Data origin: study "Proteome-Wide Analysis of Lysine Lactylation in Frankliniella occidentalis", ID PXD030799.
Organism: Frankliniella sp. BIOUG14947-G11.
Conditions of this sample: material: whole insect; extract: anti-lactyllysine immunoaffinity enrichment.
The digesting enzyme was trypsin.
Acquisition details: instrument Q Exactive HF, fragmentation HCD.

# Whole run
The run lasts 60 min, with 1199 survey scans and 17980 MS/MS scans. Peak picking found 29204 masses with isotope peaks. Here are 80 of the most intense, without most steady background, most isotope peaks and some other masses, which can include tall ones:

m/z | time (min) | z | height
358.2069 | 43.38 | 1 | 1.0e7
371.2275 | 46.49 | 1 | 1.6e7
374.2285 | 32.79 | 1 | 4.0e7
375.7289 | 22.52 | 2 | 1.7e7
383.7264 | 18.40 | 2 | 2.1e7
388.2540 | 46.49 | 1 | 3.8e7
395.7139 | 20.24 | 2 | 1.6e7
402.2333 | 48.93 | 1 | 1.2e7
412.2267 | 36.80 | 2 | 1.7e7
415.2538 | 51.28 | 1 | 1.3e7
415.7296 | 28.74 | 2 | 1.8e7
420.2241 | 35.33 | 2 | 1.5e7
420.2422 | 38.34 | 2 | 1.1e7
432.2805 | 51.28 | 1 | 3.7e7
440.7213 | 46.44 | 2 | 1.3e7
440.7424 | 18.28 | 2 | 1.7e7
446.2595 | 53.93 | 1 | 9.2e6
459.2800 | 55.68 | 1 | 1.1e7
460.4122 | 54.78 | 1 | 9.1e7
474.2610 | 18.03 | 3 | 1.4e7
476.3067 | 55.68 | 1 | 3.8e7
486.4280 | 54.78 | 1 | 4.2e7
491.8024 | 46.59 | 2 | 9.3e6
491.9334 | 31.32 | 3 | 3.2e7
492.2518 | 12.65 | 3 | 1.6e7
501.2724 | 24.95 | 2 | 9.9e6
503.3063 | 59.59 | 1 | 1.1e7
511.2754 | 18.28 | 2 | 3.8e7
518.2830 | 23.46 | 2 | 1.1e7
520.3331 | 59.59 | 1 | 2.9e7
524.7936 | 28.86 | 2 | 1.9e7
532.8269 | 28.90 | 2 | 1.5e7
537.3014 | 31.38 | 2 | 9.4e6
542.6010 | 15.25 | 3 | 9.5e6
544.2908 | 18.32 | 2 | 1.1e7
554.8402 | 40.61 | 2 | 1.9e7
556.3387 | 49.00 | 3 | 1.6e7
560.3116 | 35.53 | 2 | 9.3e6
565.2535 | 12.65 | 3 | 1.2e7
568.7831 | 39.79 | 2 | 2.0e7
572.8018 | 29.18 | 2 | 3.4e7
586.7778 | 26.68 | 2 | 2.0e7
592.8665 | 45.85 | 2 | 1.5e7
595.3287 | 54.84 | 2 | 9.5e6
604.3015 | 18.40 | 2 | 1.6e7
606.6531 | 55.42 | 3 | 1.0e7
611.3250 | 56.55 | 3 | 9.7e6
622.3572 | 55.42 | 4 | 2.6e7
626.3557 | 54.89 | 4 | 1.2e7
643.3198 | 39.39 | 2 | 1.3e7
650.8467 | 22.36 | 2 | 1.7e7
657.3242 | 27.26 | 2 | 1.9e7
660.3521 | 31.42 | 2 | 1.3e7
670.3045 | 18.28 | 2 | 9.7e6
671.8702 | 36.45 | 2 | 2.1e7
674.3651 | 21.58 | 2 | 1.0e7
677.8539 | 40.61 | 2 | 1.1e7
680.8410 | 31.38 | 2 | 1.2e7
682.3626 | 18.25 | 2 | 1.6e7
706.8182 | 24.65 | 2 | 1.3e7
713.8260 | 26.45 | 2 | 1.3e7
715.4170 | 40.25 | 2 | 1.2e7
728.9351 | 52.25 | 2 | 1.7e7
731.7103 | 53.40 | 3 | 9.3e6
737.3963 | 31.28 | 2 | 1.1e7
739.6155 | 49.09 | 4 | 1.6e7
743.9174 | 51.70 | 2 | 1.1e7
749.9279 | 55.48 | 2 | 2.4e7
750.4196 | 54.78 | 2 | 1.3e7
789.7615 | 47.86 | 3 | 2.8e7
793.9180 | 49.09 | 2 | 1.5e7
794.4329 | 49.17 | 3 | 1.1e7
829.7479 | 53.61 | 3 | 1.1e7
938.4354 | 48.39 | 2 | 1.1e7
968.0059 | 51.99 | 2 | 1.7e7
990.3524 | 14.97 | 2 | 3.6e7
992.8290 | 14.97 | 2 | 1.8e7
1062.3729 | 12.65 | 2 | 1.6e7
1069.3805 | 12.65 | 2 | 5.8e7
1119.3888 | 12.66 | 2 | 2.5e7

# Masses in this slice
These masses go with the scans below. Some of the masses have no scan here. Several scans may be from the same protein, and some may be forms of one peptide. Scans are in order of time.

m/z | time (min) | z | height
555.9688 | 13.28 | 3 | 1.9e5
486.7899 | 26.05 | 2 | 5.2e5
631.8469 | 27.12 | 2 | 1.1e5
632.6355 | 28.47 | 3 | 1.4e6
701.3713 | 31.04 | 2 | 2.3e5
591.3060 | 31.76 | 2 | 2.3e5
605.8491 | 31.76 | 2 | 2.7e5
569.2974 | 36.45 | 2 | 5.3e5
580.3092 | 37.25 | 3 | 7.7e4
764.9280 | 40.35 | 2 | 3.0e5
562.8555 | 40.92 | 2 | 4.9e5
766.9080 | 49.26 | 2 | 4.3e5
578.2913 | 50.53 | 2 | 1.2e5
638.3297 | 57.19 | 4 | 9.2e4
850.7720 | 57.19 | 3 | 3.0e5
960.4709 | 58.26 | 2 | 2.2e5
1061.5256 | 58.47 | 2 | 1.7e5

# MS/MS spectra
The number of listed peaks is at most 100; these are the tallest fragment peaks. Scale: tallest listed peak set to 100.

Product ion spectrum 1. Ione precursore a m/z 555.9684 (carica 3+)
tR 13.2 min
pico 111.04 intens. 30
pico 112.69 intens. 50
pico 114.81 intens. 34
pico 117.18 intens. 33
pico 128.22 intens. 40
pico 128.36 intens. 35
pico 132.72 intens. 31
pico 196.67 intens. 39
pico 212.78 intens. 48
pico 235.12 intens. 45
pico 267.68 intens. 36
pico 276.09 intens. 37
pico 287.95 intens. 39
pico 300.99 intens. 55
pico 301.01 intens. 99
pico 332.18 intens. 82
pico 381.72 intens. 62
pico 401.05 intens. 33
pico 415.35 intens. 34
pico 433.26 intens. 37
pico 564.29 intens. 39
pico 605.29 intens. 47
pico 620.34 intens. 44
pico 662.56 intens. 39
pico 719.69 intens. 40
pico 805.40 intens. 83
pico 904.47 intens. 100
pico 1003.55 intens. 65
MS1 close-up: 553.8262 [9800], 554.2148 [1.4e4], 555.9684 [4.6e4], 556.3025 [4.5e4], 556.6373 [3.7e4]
First choice: NSKPHVVVK(+72.02)TGQGDK, probability 35%; else other, probability 65%
Peak annotations:
* 605.29 = y6
* 805.40 = y7
* 904.47 = y8
* 1003.55 = y9
* 620.34 = y11++
* 564.29 = b5
* 332.18 = b6++
* 381.72 = b7++
* 433.26 = internal PHVV

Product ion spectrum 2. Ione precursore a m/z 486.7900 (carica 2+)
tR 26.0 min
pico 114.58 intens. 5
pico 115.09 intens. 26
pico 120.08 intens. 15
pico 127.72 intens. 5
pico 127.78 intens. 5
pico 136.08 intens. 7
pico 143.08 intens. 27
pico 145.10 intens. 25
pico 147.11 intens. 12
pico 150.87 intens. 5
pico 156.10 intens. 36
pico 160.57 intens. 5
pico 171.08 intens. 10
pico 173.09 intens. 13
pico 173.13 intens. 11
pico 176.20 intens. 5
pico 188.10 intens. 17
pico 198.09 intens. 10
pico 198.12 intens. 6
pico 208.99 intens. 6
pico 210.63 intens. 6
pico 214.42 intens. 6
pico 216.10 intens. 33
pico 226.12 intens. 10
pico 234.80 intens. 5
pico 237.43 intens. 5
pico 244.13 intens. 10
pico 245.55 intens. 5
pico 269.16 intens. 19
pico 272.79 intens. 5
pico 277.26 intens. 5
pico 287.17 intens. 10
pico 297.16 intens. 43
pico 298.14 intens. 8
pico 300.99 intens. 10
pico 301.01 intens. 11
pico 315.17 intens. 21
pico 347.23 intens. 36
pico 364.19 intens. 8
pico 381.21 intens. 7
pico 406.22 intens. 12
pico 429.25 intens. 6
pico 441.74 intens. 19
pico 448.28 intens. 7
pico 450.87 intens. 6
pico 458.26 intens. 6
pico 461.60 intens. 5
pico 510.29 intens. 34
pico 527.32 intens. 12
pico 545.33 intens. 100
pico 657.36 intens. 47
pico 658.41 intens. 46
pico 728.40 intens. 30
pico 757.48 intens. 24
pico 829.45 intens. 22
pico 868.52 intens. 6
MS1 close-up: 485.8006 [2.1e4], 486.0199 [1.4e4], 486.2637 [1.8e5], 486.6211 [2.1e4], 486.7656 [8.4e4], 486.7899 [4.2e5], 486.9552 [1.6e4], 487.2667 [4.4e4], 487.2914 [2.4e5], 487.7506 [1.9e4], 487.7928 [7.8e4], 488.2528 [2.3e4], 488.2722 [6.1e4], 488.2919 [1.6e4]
First choice: NTVIPTK(+72.02)K, probability 80%; else NTVIPTKK(+72.02), probability 10%
These differ only in where the modification sits.
Peak annotations, taking the likeliest candidate:
* 147.11 = y1
* 347.23 = y2
* 448.28 = y3
* 545.33 = y4
* 658.41 = y5
* 757.48 = y6
* 216.10 = b2
* 315.17 = b3
* 527.32 = y4-H2O
* 198.09 = b2-H2O
* 297.16 = b3-H2O
* 298.14 = b3-NH3
* 188.10 = a2
* 287.17 = a3

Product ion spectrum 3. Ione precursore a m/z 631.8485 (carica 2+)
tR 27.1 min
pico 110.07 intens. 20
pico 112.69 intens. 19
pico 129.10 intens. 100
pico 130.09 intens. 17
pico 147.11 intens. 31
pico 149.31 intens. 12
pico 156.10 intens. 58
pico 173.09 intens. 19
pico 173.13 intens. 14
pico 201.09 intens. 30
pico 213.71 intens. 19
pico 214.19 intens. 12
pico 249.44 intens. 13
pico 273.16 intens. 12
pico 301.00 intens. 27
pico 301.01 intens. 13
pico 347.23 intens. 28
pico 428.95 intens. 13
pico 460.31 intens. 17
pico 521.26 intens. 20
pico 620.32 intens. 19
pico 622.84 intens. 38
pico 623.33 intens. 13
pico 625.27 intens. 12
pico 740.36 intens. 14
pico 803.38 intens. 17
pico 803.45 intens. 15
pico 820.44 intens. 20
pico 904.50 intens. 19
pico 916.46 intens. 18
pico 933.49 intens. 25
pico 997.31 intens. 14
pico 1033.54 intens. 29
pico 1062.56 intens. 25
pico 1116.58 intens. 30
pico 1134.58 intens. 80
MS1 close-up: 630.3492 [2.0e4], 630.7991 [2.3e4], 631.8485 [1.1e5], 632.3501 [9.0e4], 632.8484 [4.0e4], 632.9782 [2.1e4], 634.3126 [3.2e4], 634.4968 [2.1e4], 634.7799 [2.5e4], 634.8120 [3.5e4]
First choice: KTETLDDLK(+72.02)K, probability 90%
Peak annotations:
* 147.11 = y1
* 347.23 = y2
* 460.31 = y3
* 803.45 = y6
* 904.50 = y7
* 1033.54 = y8
* 1134.58 = y9
* 803.38 = b7
* 916.46 = b8
* 1116.58 = b9
* 129.10 = y1-H2O
* 130.09 = y1-NH3
* 622.84 = parent-H2O++
* 623.33 = parent-NH3++

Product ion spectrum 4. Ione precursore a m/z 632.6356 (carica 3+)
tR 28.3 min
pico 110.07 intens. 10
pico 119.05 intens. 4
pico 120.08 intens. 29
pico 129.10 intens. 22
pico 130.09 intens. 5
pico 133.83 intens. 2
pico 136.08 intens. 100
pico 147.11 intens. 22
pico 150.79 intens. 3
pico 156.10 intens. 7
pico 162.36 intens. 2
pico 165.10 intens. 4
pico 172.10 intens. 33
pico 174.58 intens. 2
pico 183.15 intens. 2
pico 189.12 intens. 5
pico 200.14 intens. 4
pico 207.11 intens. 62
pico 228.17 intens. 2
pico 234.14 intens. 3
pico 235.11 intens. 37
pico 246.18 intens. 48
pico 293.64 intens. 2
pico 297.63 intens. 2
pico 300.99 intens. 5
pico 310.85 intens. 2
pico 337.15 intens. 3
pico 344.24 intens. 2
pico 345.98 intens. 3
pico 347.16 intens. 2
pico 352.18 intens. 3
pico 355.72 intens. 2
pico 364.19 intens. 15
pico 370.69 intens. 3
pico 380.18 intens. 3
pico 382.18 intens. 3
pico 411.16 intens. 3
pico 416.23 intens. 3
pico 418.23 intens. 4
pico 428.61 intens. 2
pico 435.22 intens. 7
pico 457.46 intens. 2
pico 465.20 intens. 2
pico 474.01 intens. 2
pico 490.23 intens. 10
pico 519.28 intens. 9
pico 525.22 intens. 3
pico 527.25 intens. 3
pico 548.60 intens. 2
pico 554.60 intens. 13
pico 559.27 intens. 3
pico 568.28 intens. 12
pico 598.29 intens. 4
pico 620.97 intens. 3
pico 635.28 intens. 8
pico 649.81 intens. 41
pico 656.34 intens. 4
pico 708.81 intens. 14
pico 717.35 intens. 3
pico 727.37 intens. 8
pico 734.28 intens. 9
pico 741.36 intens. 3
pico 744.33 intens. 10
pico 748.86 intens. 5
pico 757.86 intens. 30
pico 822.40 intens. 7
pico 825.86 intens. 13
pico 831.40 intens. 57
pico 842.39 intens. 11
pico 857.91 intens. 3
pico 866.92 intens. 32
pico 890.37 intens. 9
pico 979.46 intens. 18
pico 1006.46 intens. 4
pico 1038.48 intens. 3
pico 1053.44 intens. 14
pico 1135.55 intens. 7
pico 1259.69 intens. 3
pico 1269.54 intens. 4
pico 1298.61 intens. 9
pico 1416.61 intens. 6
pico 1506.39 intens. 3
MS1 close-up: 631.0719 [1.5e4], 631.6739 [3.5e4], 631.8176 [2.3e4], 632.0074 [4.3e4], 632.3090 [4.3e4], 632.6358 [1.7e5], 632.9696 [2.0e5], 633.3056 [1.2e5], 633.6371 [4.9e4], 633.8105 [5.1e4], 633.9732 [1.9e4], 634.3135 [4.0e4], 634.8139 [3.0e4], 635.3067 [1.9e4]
First choice: YAFK(+72.02)YGVHDSHTGDVK, probability 80%; else other, probability 20%
Peak annotations:
* 147.11 = y1
* 246.18 = y2
* 418.23 = y4
* 519.28 = y5
* 656.34 = y6
* 757.86 = y13++
* 831.40 = y14++
* 554.60 = y14+++
* 866.92 = y15++
* 235.11 = b2
* 382.18 = b3
* 825.86 = b14++
* 129.10 = y1-H2O
* 130.09 = y1-NH3
* 228.17 = y2-H2O
* 748.86 = y13-H2O++
* 822.40 = y14-H2O++
* 857.91 = y15-H2O++
* 207.11 = a2
* 364.19 = internal K(+72.02)Y
* 411.16 = internal HTGD
* 568.28 = internal FK(+72.02)YG
* 110.07 = imm H
* 120.08 = imm F
* 136.08 = imm Y

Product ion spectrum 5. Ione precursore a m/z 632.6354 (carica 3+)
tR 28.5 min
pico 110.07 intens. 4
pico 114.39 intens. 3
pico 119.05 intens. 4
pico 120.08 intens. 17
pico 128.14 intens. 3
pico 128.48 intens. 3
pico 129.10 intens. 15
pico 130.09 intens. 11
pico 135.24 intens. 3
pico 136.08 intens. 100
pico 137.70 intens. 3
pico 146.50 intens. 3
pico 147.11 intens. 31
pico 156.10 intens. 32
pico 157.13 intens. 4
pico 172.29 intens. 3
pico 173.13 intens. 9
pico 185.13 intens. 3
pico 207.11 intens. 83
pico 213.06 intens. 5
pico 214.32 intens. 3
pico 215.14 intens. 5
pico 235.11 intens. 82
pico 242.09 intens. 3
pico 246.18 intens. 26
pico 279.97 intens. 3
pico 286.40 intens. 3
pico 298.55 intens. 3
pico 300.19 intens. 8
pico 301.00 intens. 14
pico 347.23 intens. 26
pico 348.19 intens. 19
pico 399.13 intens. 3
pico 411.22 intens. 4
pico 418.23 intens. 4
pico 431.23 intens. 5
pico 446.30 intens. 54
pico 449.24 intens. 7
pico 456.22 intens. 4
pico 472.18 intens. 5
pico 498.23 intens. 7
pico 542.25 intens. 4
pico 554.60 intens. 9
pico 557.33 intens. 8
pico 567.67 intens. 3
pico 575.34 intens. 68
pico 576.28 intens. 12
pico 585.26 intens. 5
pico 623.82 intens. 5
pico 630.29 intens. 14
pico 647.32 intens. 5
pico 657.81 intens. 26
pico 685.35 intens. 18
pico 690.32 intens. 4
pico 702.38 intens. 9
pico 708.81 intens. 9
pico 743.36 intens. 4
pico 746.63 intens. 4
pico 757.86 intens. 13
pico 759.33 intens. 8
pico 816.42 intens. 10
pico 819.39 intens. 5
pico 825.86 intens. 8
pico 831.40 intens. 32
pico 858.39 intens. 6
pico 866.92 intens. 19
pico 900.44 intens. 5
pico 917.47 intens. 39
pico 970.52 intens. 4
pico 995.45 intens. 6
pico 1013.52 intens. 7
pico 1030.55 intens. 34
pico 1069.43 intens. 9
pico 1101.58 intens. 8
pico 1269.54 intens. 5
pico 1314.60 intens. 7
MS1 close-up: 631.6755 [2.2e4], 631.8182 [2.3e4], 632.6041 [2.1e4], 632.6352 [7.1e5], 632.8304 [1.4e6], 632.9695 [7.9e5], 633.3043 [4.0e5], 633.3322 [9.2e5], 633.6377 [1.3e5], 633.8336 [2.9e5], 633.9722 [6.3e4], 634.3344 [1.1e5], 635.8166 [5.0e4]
First choice: YAFK(+72.02)YGVHDSHTGDVK, probability 90%
Peak annotations:
* 147.11 = y1
* 246.18 = y2
* 418.23 = y4
* 743.36 = y7
* 858.39 = y8
* 995.45 = y9
* 498.23 = y9++
* 576.28 = y11++
* 1314.60 = y12
* 657.81 = y12++
* 757.86 = y13++
* 831.40 = y14++
* 554.60 = y14+++
* 866.92 = y15++
* 235.11 = b2
* 825.86 = b14++
* 129.10 = y1-H2O
* 130.09 = y1-NH3
* 207.11 = a2
* 348.19 = internal FK(+72.02)
* 110.07 = imm H
* 120.08 = imm F
* 136.08 = imm Y

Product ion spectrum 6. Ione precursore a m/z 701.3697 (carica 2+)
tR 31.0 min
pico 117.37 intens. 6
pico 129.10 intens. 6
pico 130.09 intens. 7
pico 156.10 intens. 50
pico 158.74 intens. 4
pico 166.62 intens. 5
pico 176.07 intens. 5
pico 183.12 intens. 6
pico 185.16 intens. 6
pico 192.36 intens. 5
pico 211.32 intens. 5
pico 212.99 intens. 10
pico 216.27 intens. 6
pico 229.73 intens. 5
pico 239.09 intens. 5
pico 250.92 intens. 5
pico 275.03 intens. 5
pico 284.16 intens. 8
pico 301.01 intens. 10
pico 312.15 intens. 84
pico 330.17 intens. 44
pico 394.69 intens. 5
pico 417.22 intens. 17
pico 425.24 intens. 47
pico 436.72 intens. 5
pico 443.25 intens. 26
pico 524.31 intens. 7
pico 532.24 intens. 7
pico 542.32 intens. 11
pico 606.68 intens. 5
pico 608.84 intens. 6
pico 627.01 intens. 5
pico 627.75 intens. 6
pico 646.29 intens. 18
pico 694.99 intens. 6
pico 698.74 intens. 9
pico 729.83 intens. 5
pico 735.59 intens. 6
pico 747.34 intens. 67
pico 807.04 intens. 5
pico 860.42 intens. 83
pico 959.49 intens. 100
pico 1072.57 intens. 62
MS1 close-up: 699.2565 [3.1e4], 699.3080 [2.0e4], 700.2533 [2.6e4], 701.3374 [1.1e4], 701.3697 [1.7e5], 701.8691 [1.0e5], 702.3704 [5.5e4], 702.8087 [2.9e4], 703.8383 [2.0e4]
First choice: EK(+72.02)IVITNDQNR, probability 90%
Peak annotations:
* 417.22 = y3
* 532.24 = y4
* 646.29 = y5
* 747.34 = y6
* 860.42 = y7
* 959.49 = y8
* 1072.57 = y9
* 330.17 = b2
* 443.25 = b3
* 542.32 = b4
* 312.15 = b2-H2O
* 425.24 = b3-H2O
* 524.31 = b4-H2O

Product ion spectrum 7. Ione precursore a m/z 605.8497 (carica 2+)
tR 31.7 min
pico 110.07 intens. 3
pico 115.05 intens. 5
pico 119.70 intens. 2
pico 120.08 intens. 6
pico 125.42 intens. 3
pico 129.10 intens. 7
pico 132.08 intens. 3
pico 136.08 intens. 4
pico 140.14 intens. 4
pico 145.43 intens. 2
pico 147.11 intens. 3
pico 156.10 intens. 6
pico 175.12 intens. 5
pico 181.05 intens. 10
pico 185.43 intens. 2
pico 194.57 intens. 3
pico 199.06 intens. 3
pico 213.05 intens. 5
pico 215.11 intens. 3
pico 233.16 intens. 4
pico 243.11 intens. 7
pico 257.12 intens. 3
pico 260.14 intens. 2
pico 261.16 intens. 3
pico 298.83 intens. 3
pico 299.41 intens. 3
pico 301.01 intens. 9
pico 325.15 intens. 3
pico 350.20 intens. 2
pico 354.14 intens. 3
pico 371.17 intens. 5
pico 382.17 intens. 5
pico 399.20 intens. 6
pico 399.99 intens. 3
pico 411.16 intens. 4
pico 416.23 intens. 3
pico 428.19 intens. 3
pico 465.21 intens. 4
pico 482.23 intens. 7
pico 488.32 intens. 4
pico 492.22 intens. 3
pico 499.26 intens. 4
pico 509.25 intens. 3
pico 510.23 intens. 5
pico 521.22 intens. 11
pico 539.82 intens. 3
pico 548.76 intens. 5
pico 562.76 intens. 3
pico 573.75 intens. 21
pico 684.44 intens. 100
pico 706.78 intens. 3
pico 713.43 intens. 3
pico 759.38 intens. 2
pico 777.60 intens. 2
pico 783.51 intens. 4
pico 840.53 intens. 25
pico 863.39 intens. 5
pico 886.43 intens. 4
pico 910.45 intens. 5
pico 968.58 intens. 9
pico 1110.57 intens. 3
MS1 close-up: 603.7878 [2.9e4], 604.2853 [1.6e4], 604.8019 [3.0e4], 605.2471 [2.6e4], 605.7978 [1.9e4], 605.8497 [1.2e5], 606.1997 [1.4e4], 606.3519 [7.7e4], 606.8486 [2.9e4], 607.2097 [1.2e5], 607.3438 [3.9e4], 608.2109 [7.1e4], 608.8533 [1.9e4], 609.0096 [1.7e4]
First choice: GGQQGVPVLK(+72.02)R, probability 90%
Peak annotations:
* 175.12 = y1
* 488.32 = y3
* 684.44 = y5
* 783.51 = y6
* 840.53 = y7
* 968.58 = y8
* 115.05 = b2
* 243.11 = b3
* 371.17 = b4
* 428.19 = b5
* 354.14 = b4-NH3
* 411.16 = b5-NH3
* 509.25 = b6-H2O
* 510.23 = b6-NH3
* 215.11 = a3
* 257.12 = internal QQ

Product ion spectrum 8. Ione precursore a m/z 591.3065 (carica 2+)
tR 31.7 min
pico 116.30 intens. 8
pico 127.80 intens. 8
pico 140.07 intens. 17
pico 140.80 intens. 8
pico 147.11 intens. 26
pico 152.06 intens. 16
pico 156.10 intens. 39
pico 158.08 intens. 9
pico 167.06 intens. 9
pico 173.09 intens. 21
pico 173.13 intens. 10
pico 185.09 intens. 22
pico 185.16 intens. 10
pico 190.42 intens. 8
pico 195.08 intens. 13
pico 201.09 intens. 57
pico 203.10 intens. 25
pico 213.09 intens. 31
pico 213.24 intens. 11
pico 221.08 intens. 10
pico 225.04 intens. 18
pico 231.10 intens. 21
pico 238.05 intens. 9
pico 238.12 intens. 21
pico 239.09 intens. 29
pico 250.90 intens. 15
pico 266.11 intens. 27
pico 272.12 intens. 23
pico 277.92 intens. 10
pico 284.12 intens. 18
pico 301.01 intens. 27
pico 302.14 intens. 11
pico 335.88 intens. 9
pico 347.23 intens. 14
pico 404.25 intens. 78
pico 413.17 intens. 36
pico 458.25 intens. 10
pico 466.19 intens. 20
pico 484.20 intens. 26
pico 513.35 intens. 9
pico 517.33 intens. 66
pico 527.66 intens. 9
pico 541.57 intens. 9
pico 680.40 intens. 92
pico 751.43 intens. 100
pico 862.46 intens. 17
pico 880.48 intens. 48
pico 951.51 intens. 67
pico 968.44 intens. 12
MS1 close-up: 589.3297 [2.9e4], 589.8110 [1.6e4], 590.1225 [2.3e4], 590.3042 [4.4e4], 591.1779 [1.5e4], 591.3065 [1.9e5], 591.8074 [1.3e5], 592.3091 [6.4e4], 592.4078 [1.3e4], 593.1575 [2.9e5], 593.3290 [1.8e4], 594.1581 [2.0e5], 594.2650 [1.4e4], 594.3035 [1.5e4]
First choice: ETAEAYLGK(+72.02)K, probability 85%; else ETAEAYLGKK(+72.02), probability 5%
These differ only in where the modification sits.
Peak annotations, taking the likeliest candidate:
* 147.11 = y1
* 347.23 = y2
* 404.25 = y3
* 517.33 = y4
* 680.40 = y5
* 751.43 = y6
* 880.48 = y7
* 951.51 = y8
* 231.10 = b2
* 302.14 = b3
* 862.46 = y7-H2O
* 213.09 = b2-H2O
* 284.12 = b3-H2O
* 413.17 = b4-H2O
* 484.20 = b5-H2O
* 203.10 = a2
* 173.09 = internal TA
* 201.09 = internal AE
* 272.12 = internal AEA

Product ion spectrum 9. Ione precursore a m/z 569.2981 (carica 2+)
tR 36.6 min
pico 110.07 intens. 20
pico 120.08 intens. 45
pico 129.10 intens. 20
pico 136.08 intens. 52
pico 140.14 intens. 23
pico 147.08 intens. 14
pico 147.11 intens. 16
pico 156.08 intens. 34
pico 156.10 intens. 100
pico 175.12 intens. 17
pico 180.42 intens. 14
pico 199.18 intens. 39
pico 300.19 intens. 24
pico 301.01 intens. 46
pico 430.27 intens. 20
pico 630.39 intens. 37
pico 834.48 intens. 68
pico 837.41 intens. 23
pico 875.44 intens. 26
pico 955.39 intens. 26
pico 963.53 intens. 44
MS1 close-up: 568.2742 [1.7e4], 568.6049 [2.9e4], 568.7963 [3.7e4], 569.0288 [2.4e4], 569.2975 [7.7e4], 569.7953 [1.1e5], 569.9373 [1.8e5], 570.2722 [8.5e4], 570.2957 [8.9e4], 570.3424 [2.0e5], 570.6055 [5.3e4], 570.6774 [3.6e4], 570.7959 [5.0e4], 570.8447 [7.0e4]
First choice: SSEGFK(+72.02)ALAR, probability 90%
Peak annotations:
* 175.12 = y1
* 430.27 = y4
* 630.39 = y5
* 834.48 = y7
* 963.53 = y8
* 147.08 = a2
* 120.08 = imm F

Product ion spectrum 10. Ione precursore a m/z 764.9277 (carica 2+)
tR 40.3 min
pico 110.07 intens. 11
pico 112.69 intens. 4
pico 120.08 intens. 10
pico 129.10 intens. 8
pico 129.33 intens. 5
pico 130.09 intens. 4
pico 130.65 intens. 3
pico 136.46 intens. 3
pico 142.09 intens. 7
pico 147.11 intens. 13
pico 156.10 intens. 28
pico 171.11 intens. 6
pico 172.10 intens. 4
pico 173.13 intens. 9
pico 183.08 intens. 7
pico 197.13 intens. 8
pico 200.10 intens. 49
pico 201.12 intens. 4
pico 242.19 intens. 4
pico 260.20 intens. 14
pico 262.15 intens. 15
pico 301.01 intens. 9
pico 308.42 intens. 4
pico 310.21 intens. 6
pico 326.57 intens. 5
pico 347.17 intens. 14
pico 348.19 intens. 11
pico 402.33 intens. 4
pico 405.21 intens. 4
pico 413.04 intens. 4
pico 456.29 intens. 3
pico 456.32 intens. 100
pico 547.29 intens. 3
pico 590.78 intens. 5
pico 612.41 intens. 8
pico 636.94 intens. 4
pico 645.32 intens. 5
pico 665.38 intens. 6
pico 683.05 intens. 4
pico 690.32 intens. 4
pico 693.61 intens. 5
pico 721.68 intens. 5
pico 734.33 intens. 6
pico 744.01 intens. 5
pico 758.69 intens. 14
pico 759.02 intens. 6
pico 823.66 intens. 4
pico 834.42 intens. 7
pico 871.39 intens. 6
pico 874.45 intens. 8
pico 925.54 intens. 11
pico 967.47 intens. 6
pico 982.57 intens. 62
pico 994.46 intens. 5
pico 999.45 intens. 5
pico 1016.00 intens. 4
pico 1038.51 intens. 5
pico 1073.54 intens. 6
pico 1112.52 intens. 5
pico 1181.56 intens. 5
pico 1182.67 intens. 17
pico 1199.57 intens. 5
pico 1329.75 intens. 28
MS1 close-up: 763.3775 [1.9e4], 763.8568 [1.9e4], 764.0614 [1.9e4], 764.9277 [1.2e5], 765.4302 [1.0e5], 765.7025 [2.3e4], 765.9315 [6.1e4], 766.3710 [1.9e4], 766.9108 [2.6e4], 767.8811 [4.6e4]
First choice: AQFK(+72.02)GGQQGVPVLK, probability 90%
Peak annotations:
* 147.11 = y1
* 260.20 = y2
* 456.32 = y4
* 612.41 = y6
* 925.54 = y9
* 982.57 = y10
* 1182.67 = y11
* 1329.75 = y12
* 665.38 = y12++
* 200.10 = b2
* 347.17 = b3
* 547.29 = b4
* 1073.54 = b10
* 129.10 = y1-H2O
* 130.09 = y1-NH3
* 242.19 = y2-H2O
* 183.08 = b2-NH3
* 197.13 = internal VP
* 310.21 = internal PVL
* 348.19 = internal FK(+72.02)
* 405.21 = internal FK(+72.02)G
* 120.08 = imm F

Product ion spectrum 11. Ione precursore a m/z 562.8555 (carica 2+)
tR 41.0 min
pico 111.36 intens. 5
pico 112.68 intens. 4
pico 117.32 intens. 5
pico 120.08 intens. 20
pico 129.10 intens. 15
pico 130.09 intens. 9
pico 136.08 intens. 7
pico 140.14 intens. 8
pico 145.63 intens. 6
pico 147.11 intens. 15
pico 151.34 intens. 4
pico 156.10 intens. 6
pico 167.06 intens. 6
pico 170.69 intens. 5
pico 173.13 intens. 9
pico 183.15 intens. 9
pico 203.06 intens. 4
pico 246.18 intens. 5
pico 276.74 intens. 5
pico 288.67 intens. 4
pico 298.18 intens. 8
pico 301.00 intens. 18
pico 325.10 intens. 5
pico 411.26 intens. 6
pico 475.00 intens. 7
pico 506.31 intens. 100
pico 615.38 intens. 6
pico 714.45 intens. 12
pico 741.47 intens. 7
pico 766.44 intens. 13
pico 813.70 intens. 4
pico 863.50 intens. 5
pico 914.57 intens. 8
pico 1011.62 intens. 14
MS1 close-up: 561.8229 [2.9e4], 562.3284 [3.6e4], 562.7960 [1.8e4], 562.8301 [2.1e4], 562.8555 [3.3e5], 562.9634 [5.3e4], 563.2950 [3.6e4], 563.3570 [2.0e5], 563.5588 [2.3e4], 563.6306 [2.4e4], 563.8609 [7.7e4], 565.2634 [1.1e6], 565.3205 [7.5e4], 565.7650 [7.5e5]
First choice: IPK(+72.02)VQQLVK, probability 90%
Peak annotations:
* 147.11 = y1
* 246.18 = y2
* 615.38 = y5
* 714.45 = y6
* 914.57 = y7
* 1011.62 = y8
* 506.31 = y8++
* 411.26 = b3
* 766.44 = b6
* 129.10 = y1-H2O
* 130.09 = y1-NH3
* 183.15 = a2
* 298.18 = internal PK(+72.02)

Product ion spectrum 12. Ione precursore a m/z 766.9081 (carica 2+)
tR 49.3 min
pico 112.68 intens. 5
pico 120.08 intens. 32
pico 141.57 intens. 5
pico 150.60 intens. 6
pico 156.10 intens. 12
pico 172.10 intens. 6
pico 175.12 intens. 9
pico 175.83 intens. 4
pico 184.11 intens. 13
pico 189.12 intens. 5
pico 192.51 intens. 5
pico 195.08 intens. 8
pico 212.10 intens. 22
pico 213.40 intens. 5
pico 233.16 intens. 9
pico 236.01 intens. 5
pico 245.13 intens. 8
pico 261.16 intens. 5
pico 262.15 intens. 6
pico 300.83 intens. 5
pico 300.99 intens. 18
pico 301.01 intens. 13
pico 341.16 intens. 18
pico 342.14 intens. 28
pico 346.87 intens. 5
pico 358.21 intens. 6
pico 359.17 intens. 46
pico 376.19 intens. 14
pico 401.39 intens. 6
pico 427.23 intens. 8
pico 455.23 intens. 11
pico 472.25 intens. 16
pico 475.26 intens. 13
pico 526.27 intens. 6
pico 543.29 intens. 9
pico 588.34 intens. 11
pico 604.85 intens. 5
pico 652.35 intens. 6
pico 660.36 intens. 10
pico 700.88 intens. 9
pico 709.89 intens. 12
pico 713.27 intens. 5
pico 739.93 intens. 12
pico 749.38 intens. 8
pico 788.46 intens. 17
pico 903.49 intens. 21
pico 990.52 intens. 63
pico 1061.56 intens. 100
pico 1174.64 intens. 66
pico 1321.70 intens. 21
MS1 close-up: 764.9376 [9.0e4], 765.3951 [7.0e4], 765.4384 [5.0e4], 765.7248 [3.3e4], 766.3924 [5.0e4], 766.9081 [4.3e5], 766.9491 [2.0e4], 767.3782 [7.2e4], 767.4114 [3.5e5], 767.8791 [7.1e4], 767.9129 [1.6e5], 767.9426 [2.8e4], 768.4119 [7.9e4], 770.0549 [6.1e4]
First choice: NPFLASDK(+72.02)LVNSR, probability 90%
Peak annotations:
* 175.12 = y1
* 262.15 = y2
* 376.19 = y3
* 475.26 = y4
* 588.34 = y5
* 788.46 = y6
* 903.49 = y7
* 990.52 = y8
* 1061.56 = y9
* 1174.64 = y10
* 1321.70 = y11
* 709.89 = y12++
* 212.10 = b2
* 359.17 = b3
* 472.25 = b4
* 543.29 = b5
* 652.35 = y11-H2O++
* 700.88 = y12-H2O++
* 195.08 = b2-NH3
* 341.16 = b3-H2O
* 342.14 = b3-NH3
* 455.23 = b4-NH3
* 526.27 = b5-NH3
* 184.11 = a2
* 233.16 = internal FL-CO
* 245.13 = internal PF
* 261.16 = internal FL
* 358.21 = internal PFL
* 120.08 = imm F

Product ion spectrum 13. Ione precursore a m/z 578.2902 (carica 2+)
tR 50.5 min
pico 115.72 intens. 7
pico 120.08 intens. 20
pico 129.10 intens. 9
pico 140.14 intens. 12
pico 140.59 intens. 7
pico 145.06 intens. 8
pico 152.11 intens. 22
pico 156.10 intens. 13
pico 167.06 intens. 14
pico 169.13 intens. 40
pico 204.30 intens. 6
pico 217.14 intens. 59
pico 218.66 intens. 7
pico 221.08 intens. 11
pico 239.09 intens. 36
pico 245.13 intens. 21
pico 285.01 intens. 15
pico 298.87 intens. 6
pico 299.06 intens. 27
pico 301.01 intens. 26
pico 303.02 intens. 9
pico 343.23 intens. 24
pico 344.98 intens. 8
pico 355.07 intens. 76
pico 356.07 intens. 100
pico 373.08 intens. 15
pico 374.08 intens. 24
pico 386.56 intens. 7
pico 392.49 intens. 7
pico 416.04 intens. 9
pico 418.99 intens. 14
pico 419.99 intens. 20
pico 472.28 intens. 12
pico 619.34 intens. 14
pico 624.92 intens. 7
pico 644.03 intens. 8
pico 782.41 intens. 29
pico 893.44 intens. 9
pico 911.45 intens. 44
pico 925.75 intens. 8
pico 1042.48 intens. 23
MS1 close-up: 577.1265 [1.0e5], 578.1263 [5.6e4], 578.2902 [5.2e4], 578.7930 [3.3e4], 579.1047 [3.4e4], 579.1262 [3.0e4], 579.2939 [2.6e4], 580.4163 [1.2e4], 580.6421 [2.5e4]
First choice: FPEYK(+72.02)NASK, probability 35%; else other, probability 65%
Peak annotations:
* 619.34 = y5
* 782.41 = y6
* 911.45 = y7
* 245.13 = b2
* 129.10 = y1-H2O
* 893.44 = y7-H2O
* 217.14 = a2
* 120.08 = imm F

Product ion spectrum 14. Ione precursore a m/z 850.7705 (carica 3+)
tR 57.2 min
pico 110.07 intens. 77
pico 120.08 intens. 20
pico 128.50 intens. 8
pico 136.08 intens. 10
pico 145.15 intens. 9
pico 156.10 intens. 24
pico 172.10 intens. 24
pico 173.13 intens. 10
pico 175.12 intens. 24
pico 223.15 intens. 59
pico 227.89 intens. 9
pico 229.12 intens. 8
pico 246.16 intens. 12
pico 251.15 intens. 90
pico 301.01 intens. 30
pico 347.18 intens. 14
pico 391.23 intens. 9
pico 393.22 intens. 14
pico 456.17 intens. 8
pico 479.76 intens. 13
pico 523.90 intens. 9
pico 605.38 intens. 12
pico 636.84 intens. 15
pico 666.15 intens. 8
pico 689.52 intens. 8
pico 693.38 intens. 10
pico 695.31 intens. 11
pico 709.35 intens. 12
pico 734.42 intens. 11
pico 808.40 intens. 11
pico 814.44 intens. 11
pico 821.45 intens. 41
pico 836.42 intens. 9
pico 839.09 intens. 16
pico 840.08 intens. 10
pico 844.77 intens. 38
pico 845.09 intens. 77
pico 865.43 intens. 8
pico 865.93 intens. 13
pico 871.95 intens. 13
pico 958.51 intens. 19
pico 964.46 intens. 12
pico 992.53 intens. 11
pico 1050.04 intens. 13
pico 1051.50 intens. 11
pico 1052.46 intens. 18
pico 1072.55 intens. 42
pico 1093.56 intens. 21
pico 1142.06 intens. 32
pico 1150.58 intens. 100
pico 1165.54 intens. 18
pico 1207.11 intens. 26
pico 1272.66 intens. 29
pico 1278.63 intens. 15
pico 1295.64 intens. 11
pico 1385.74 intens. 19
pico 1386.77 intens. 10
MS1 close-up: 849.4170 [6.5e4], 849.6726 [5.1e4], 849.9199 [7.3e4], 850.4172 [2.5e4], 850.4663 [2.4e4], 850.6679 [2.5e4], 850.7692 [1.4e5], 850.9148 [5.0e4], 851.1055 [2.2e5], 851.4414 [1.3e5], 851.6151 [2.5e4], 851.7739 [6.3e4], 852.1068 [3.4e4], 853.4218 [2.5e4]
First choice: HLNSDQLDEILK(+72.02)NHSEIVFAR, probability 90%
Peak annotations:
* 175.12 = y1
* 246.16 = y2
* 393.22 = y3
* 605.38 = y5
* 734.42 = y6
* 821.45 = y7
* 958.51 = y8
* 479.76 = y8++
* 1072.55 = y9
* 1272.66 = y10
* 636.84 = y10++
* 1385.74 = y11
* 693.38 = y11++
* 814.44 = y13++
* 871.95 = y14++
* 992.53 = y16++
* 1050.04 = y17++
* 1093.56 = y18++
* 1150.58 = y19++
* 1207.11 = y20++
* 251.15 = b2
* 695.31 = b6
* 808.40 = b7
* 1052.46 = b9
* 1165.54 = b10
* 1278.63 = b11
* 865.43 = b14++
* 1142.06 = y19-NH3++
* 347.18 = b3-H2O
* 964.46 = b16-H2O++
* 223.15 = a2
* 844.77 = parent-H2O+++
* 845.09 = parent-NH3+++
* 229.12 = internal LD
* 110.07 = imm H
* 120.08 = imm F
* 865.93 = b14++ isotope

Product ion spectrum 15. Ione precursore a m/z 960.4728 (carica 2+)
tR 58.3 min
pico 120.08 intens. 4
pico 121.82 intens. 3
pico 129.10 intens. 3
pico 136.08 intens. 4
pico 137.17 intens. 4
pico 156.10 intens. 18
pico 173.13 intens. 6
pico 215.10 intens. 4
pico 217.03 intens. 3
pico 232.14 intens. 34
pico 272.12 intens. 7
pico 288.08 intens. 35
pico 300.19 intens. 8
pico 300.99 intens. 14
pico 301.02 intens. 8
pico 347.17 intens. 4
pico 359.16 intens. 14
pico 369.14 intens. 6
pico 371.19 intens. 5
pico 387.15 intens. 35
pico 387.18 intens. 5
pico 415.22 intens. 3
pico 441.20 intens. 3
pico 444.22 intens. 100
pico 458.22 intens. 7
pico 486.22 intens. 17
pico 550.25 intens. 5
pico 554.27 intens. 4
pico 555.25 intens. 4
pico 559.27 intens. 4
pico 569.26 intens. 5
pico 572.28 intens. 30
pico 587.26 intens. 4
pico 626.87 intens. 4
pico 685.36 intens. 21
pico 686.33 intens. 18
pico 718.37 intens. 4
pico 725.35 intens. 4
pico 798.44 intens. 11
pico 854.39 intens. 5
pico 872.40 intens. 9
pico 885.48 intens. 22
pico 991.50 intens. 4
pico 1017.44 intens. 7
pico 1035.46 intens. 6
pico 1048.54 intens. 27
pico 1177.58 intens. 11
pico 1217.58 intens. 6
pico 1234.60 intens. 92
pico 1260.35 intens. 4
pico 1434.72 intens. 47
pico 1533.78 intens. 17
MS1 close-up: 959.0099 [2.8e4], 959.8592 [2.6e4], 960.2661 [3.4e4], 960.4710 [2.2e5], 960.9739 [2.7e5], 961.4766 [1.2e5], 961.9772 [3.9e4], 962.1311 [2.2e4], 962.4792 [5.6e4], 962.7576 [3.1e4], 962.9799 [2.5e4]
First choice: DGDVVK(+72.02)GEYSLLQPDGR, probability 90%
Peak annotations:
* 232.14 = y2
* 347.17 = y3
* 444.22 = y4
* 572.28 = y5
* 685.36 = y6
* 798.44 = y7
* 885.48 = y8
* 1048.54 = y9
* 1177.58 = y10
* 1234.60 = y11
* 1434.72 = y12
* 1533.78 = y13
* 288.08 = b3
* 387.15 = b4
* 486.22 = b5
* 686.33 = b6
* 872.40 = b8
* 1035.46 = b9
* 554.27 = y5-H2O
* 555.25 = y5-NH3
* 369.14 = b4-H2O
* 725.35 = b7-H2O
* 854.39 = b8-H2O
* 1017.44 = b9-H2O
* 1217.58 = b11-H2O
* 359.16 = a4
* 458.22 = a5
* 215.10 = internal DV
* 272.12 = internal GDV
* 300.19 = internal VK(+72.02)
* 371.19 = internal GDVV
* 387.18 = internal K(+72.02)GE
* 550.25 = internal K(+72.02)GEY
* 136.08 = imm Y

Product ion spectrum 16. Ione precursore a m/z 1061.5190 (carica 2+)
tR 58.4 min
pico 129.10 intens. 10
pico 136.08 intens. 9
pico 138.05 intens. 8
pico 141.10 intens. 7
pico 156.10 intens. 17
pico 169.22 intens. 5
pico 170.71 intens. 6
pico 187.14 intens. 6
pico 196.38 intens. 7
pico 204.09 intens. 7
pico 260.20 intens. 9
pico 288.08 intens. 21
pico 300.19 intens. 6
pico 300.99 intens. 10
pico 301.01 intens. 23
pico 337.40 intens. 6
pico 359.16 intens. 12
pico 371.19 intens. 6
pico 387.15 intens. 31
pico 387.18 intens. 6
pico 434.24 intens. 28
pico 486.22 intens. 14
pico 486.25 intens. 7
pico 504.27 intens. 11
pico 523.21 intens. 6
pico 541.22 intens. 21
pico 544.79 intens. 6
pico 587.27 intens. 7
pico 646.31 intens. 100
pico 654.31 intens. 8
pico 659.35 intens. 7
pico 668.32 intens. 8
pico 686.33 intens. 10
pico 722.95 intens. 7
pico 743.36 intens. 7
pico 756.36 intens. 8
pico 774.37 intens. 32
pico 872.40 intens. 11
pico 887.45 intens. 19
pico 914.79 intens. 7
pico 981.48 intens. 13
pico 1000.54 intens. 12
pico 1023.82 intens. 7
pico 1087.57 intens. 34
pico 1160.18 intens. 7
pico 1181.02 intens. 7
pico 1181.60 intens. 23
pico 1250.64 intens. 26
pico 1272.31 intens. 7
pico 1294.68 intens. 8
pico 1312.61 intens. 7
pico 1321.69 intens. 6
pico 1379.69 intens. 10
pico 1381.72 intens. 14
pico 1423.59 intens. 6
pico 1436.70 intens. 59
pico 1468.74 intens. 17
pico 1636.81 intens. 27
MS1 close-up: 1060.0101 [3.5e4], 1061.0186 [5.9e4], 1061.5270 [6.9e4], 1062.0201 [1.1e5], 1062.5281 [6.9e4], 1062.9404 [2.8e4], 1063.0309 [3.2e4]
First choice: DGDVVK(+72.02)GEYSLLQPDGTTR, probability 85%; else other, probability 15%
Peak annotations:
* 434.24 = y4
* 646.31 = y6
* 774.37 = y7
* 887.45 = y8
* 1000.54 = y9
* 1087.57 = y10
* 1250.64 = y11
* 1379.69 = y12
* 1436.70 = y13
* 1636.81 = y14
* 288.08 = b3
* 387.15 = b4
* 486.22 = b5
* 686.33 = b6
* 743.36 = b7
* 872.40 = b8
* 756.36 = y7-H2O
* 668.32 = b6-H2O
* 359.16 = a4
* 300.19 = internal VK(+72.02)
* 371.19 = internal GDVV
* 486.25 = internal VK(+72.02)GE
* 136.08 = imm Y

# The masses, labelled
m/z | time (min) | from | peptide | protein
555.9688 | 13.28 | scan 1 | NSKPHVVVK(+72.02)TGQGDK (only a guess) | Endoplasmic reticulum chaperone BIP (M4XXP6), if the peptide is right
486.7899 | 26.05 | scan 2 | NTVIPTK(+72.02)K (site uncertain) | Endoplasmic reticulum chaperone BIP (M4XXP6)
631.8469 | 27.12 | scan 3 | KTETLDDLK(+72.02)K | Sodium/potassium-transporting ATPase subunit alpha (A0A6J1SYY3)
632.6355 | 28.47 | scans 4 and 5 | YAFK(+72.02)YGVHDSHTGDVK | Cardiomyopathy-associated protein 5-like (A0A6J1TMW2)
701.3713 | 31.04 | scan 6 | EK(+72.02)IVITNDQNR | Endoplasmic reticulum chaperone BIP (M4XXP6)
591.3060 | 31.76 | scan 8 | ETAEAYLGK(+72.02)K (site uncertain) | Endoplasmic reticulum chaperone BIP (M4XXP6)
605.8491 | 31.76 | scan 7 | GGQQGVPVLK(+72.02)R | Sodium/potassium-transporting ATPase subunit alpha (A0A6J1SYY3)
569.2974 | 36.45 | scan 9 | SSEGFK(+72.02)ALAR | Sodium/potassium-transporting ATPase subunit alpha (A0A6J1SYY3)
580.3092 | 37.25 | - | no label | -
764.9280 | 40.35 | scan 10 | AQFK(+72.02)GGQQGVPVLK | Sodium/potassium-transporting ATPase subunit alpha (A0A6J1SYY3)
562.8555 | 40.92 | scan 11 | IPK(+72.02)VQQLVK | Endoplasmic reticulum chaperone BIP (M4XXP6)
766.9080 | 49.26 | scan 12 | NPFLASDK(+72.02)LVNSR | Sodium/potassium-transporting ATPase subunit alpha (A0A6J1SYY3)
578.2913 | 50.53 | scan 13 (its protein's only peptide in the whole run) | FPEYK(+72.02)NASK (only a guess) | Uncharacterized protein LOC113211345 (A0A6J1T1M0), if the peptide is right (rests on one peptide)
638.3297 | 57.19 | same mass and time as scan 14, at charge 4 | HLNSDQLDEILK(+72.02)NHSEIVFAR | Sodium/potassium-transporting ATPase subunit alpha (A0A6J1SYY3)
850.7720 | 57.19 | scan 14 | HLNSDQLDEILK(+72.02)NHSEIVFAR | Sodium/potassium-transporting ATPase subunit alpha (A0A6J1SYY3)
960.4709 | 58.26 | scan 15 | DGDVVK(+72.02)GEYSLLQPDGR | Cardiomyopathy-associated protein 5-like (A0A6J1TMW2)
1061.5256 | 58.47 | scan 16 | DGDVVK(+72.02)GEYSLLQPDGTTR | a variant or close relative of Cardiomyopathy-associated protein 5-like (A0A6J1TMW2)

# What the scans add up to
- Scans 2, 6, 8 and 11: 4 peptides of Endoplasmic reticulum chaperone BIP (M4XXP6, Frankliniella occidentalis). These scans cover residues 156-165, 369-377, 441-448 and 523-533 of its 660 residues. Scan 1 may belong here too.
- Scans 3, 7, 9, 10, 12 and 14: 6 peptides of Sodium/potassium-transporting ATPase subunit alpha (LOC113210068, A0A6J1SYY3, Frankliniella occidentalis). These scans cover residues 10-19, 396-405, 413-427, 654-674 and 820-832 of its 1007 residues.
- Scans 5, 15 and 16: 3 peptides of Cardiomyopathy-associated protein 5-like (LOC113218460, A0A6J1TMW2, Frankliniella occidentalis) or of its close relatives. Scan 4 may belong here too.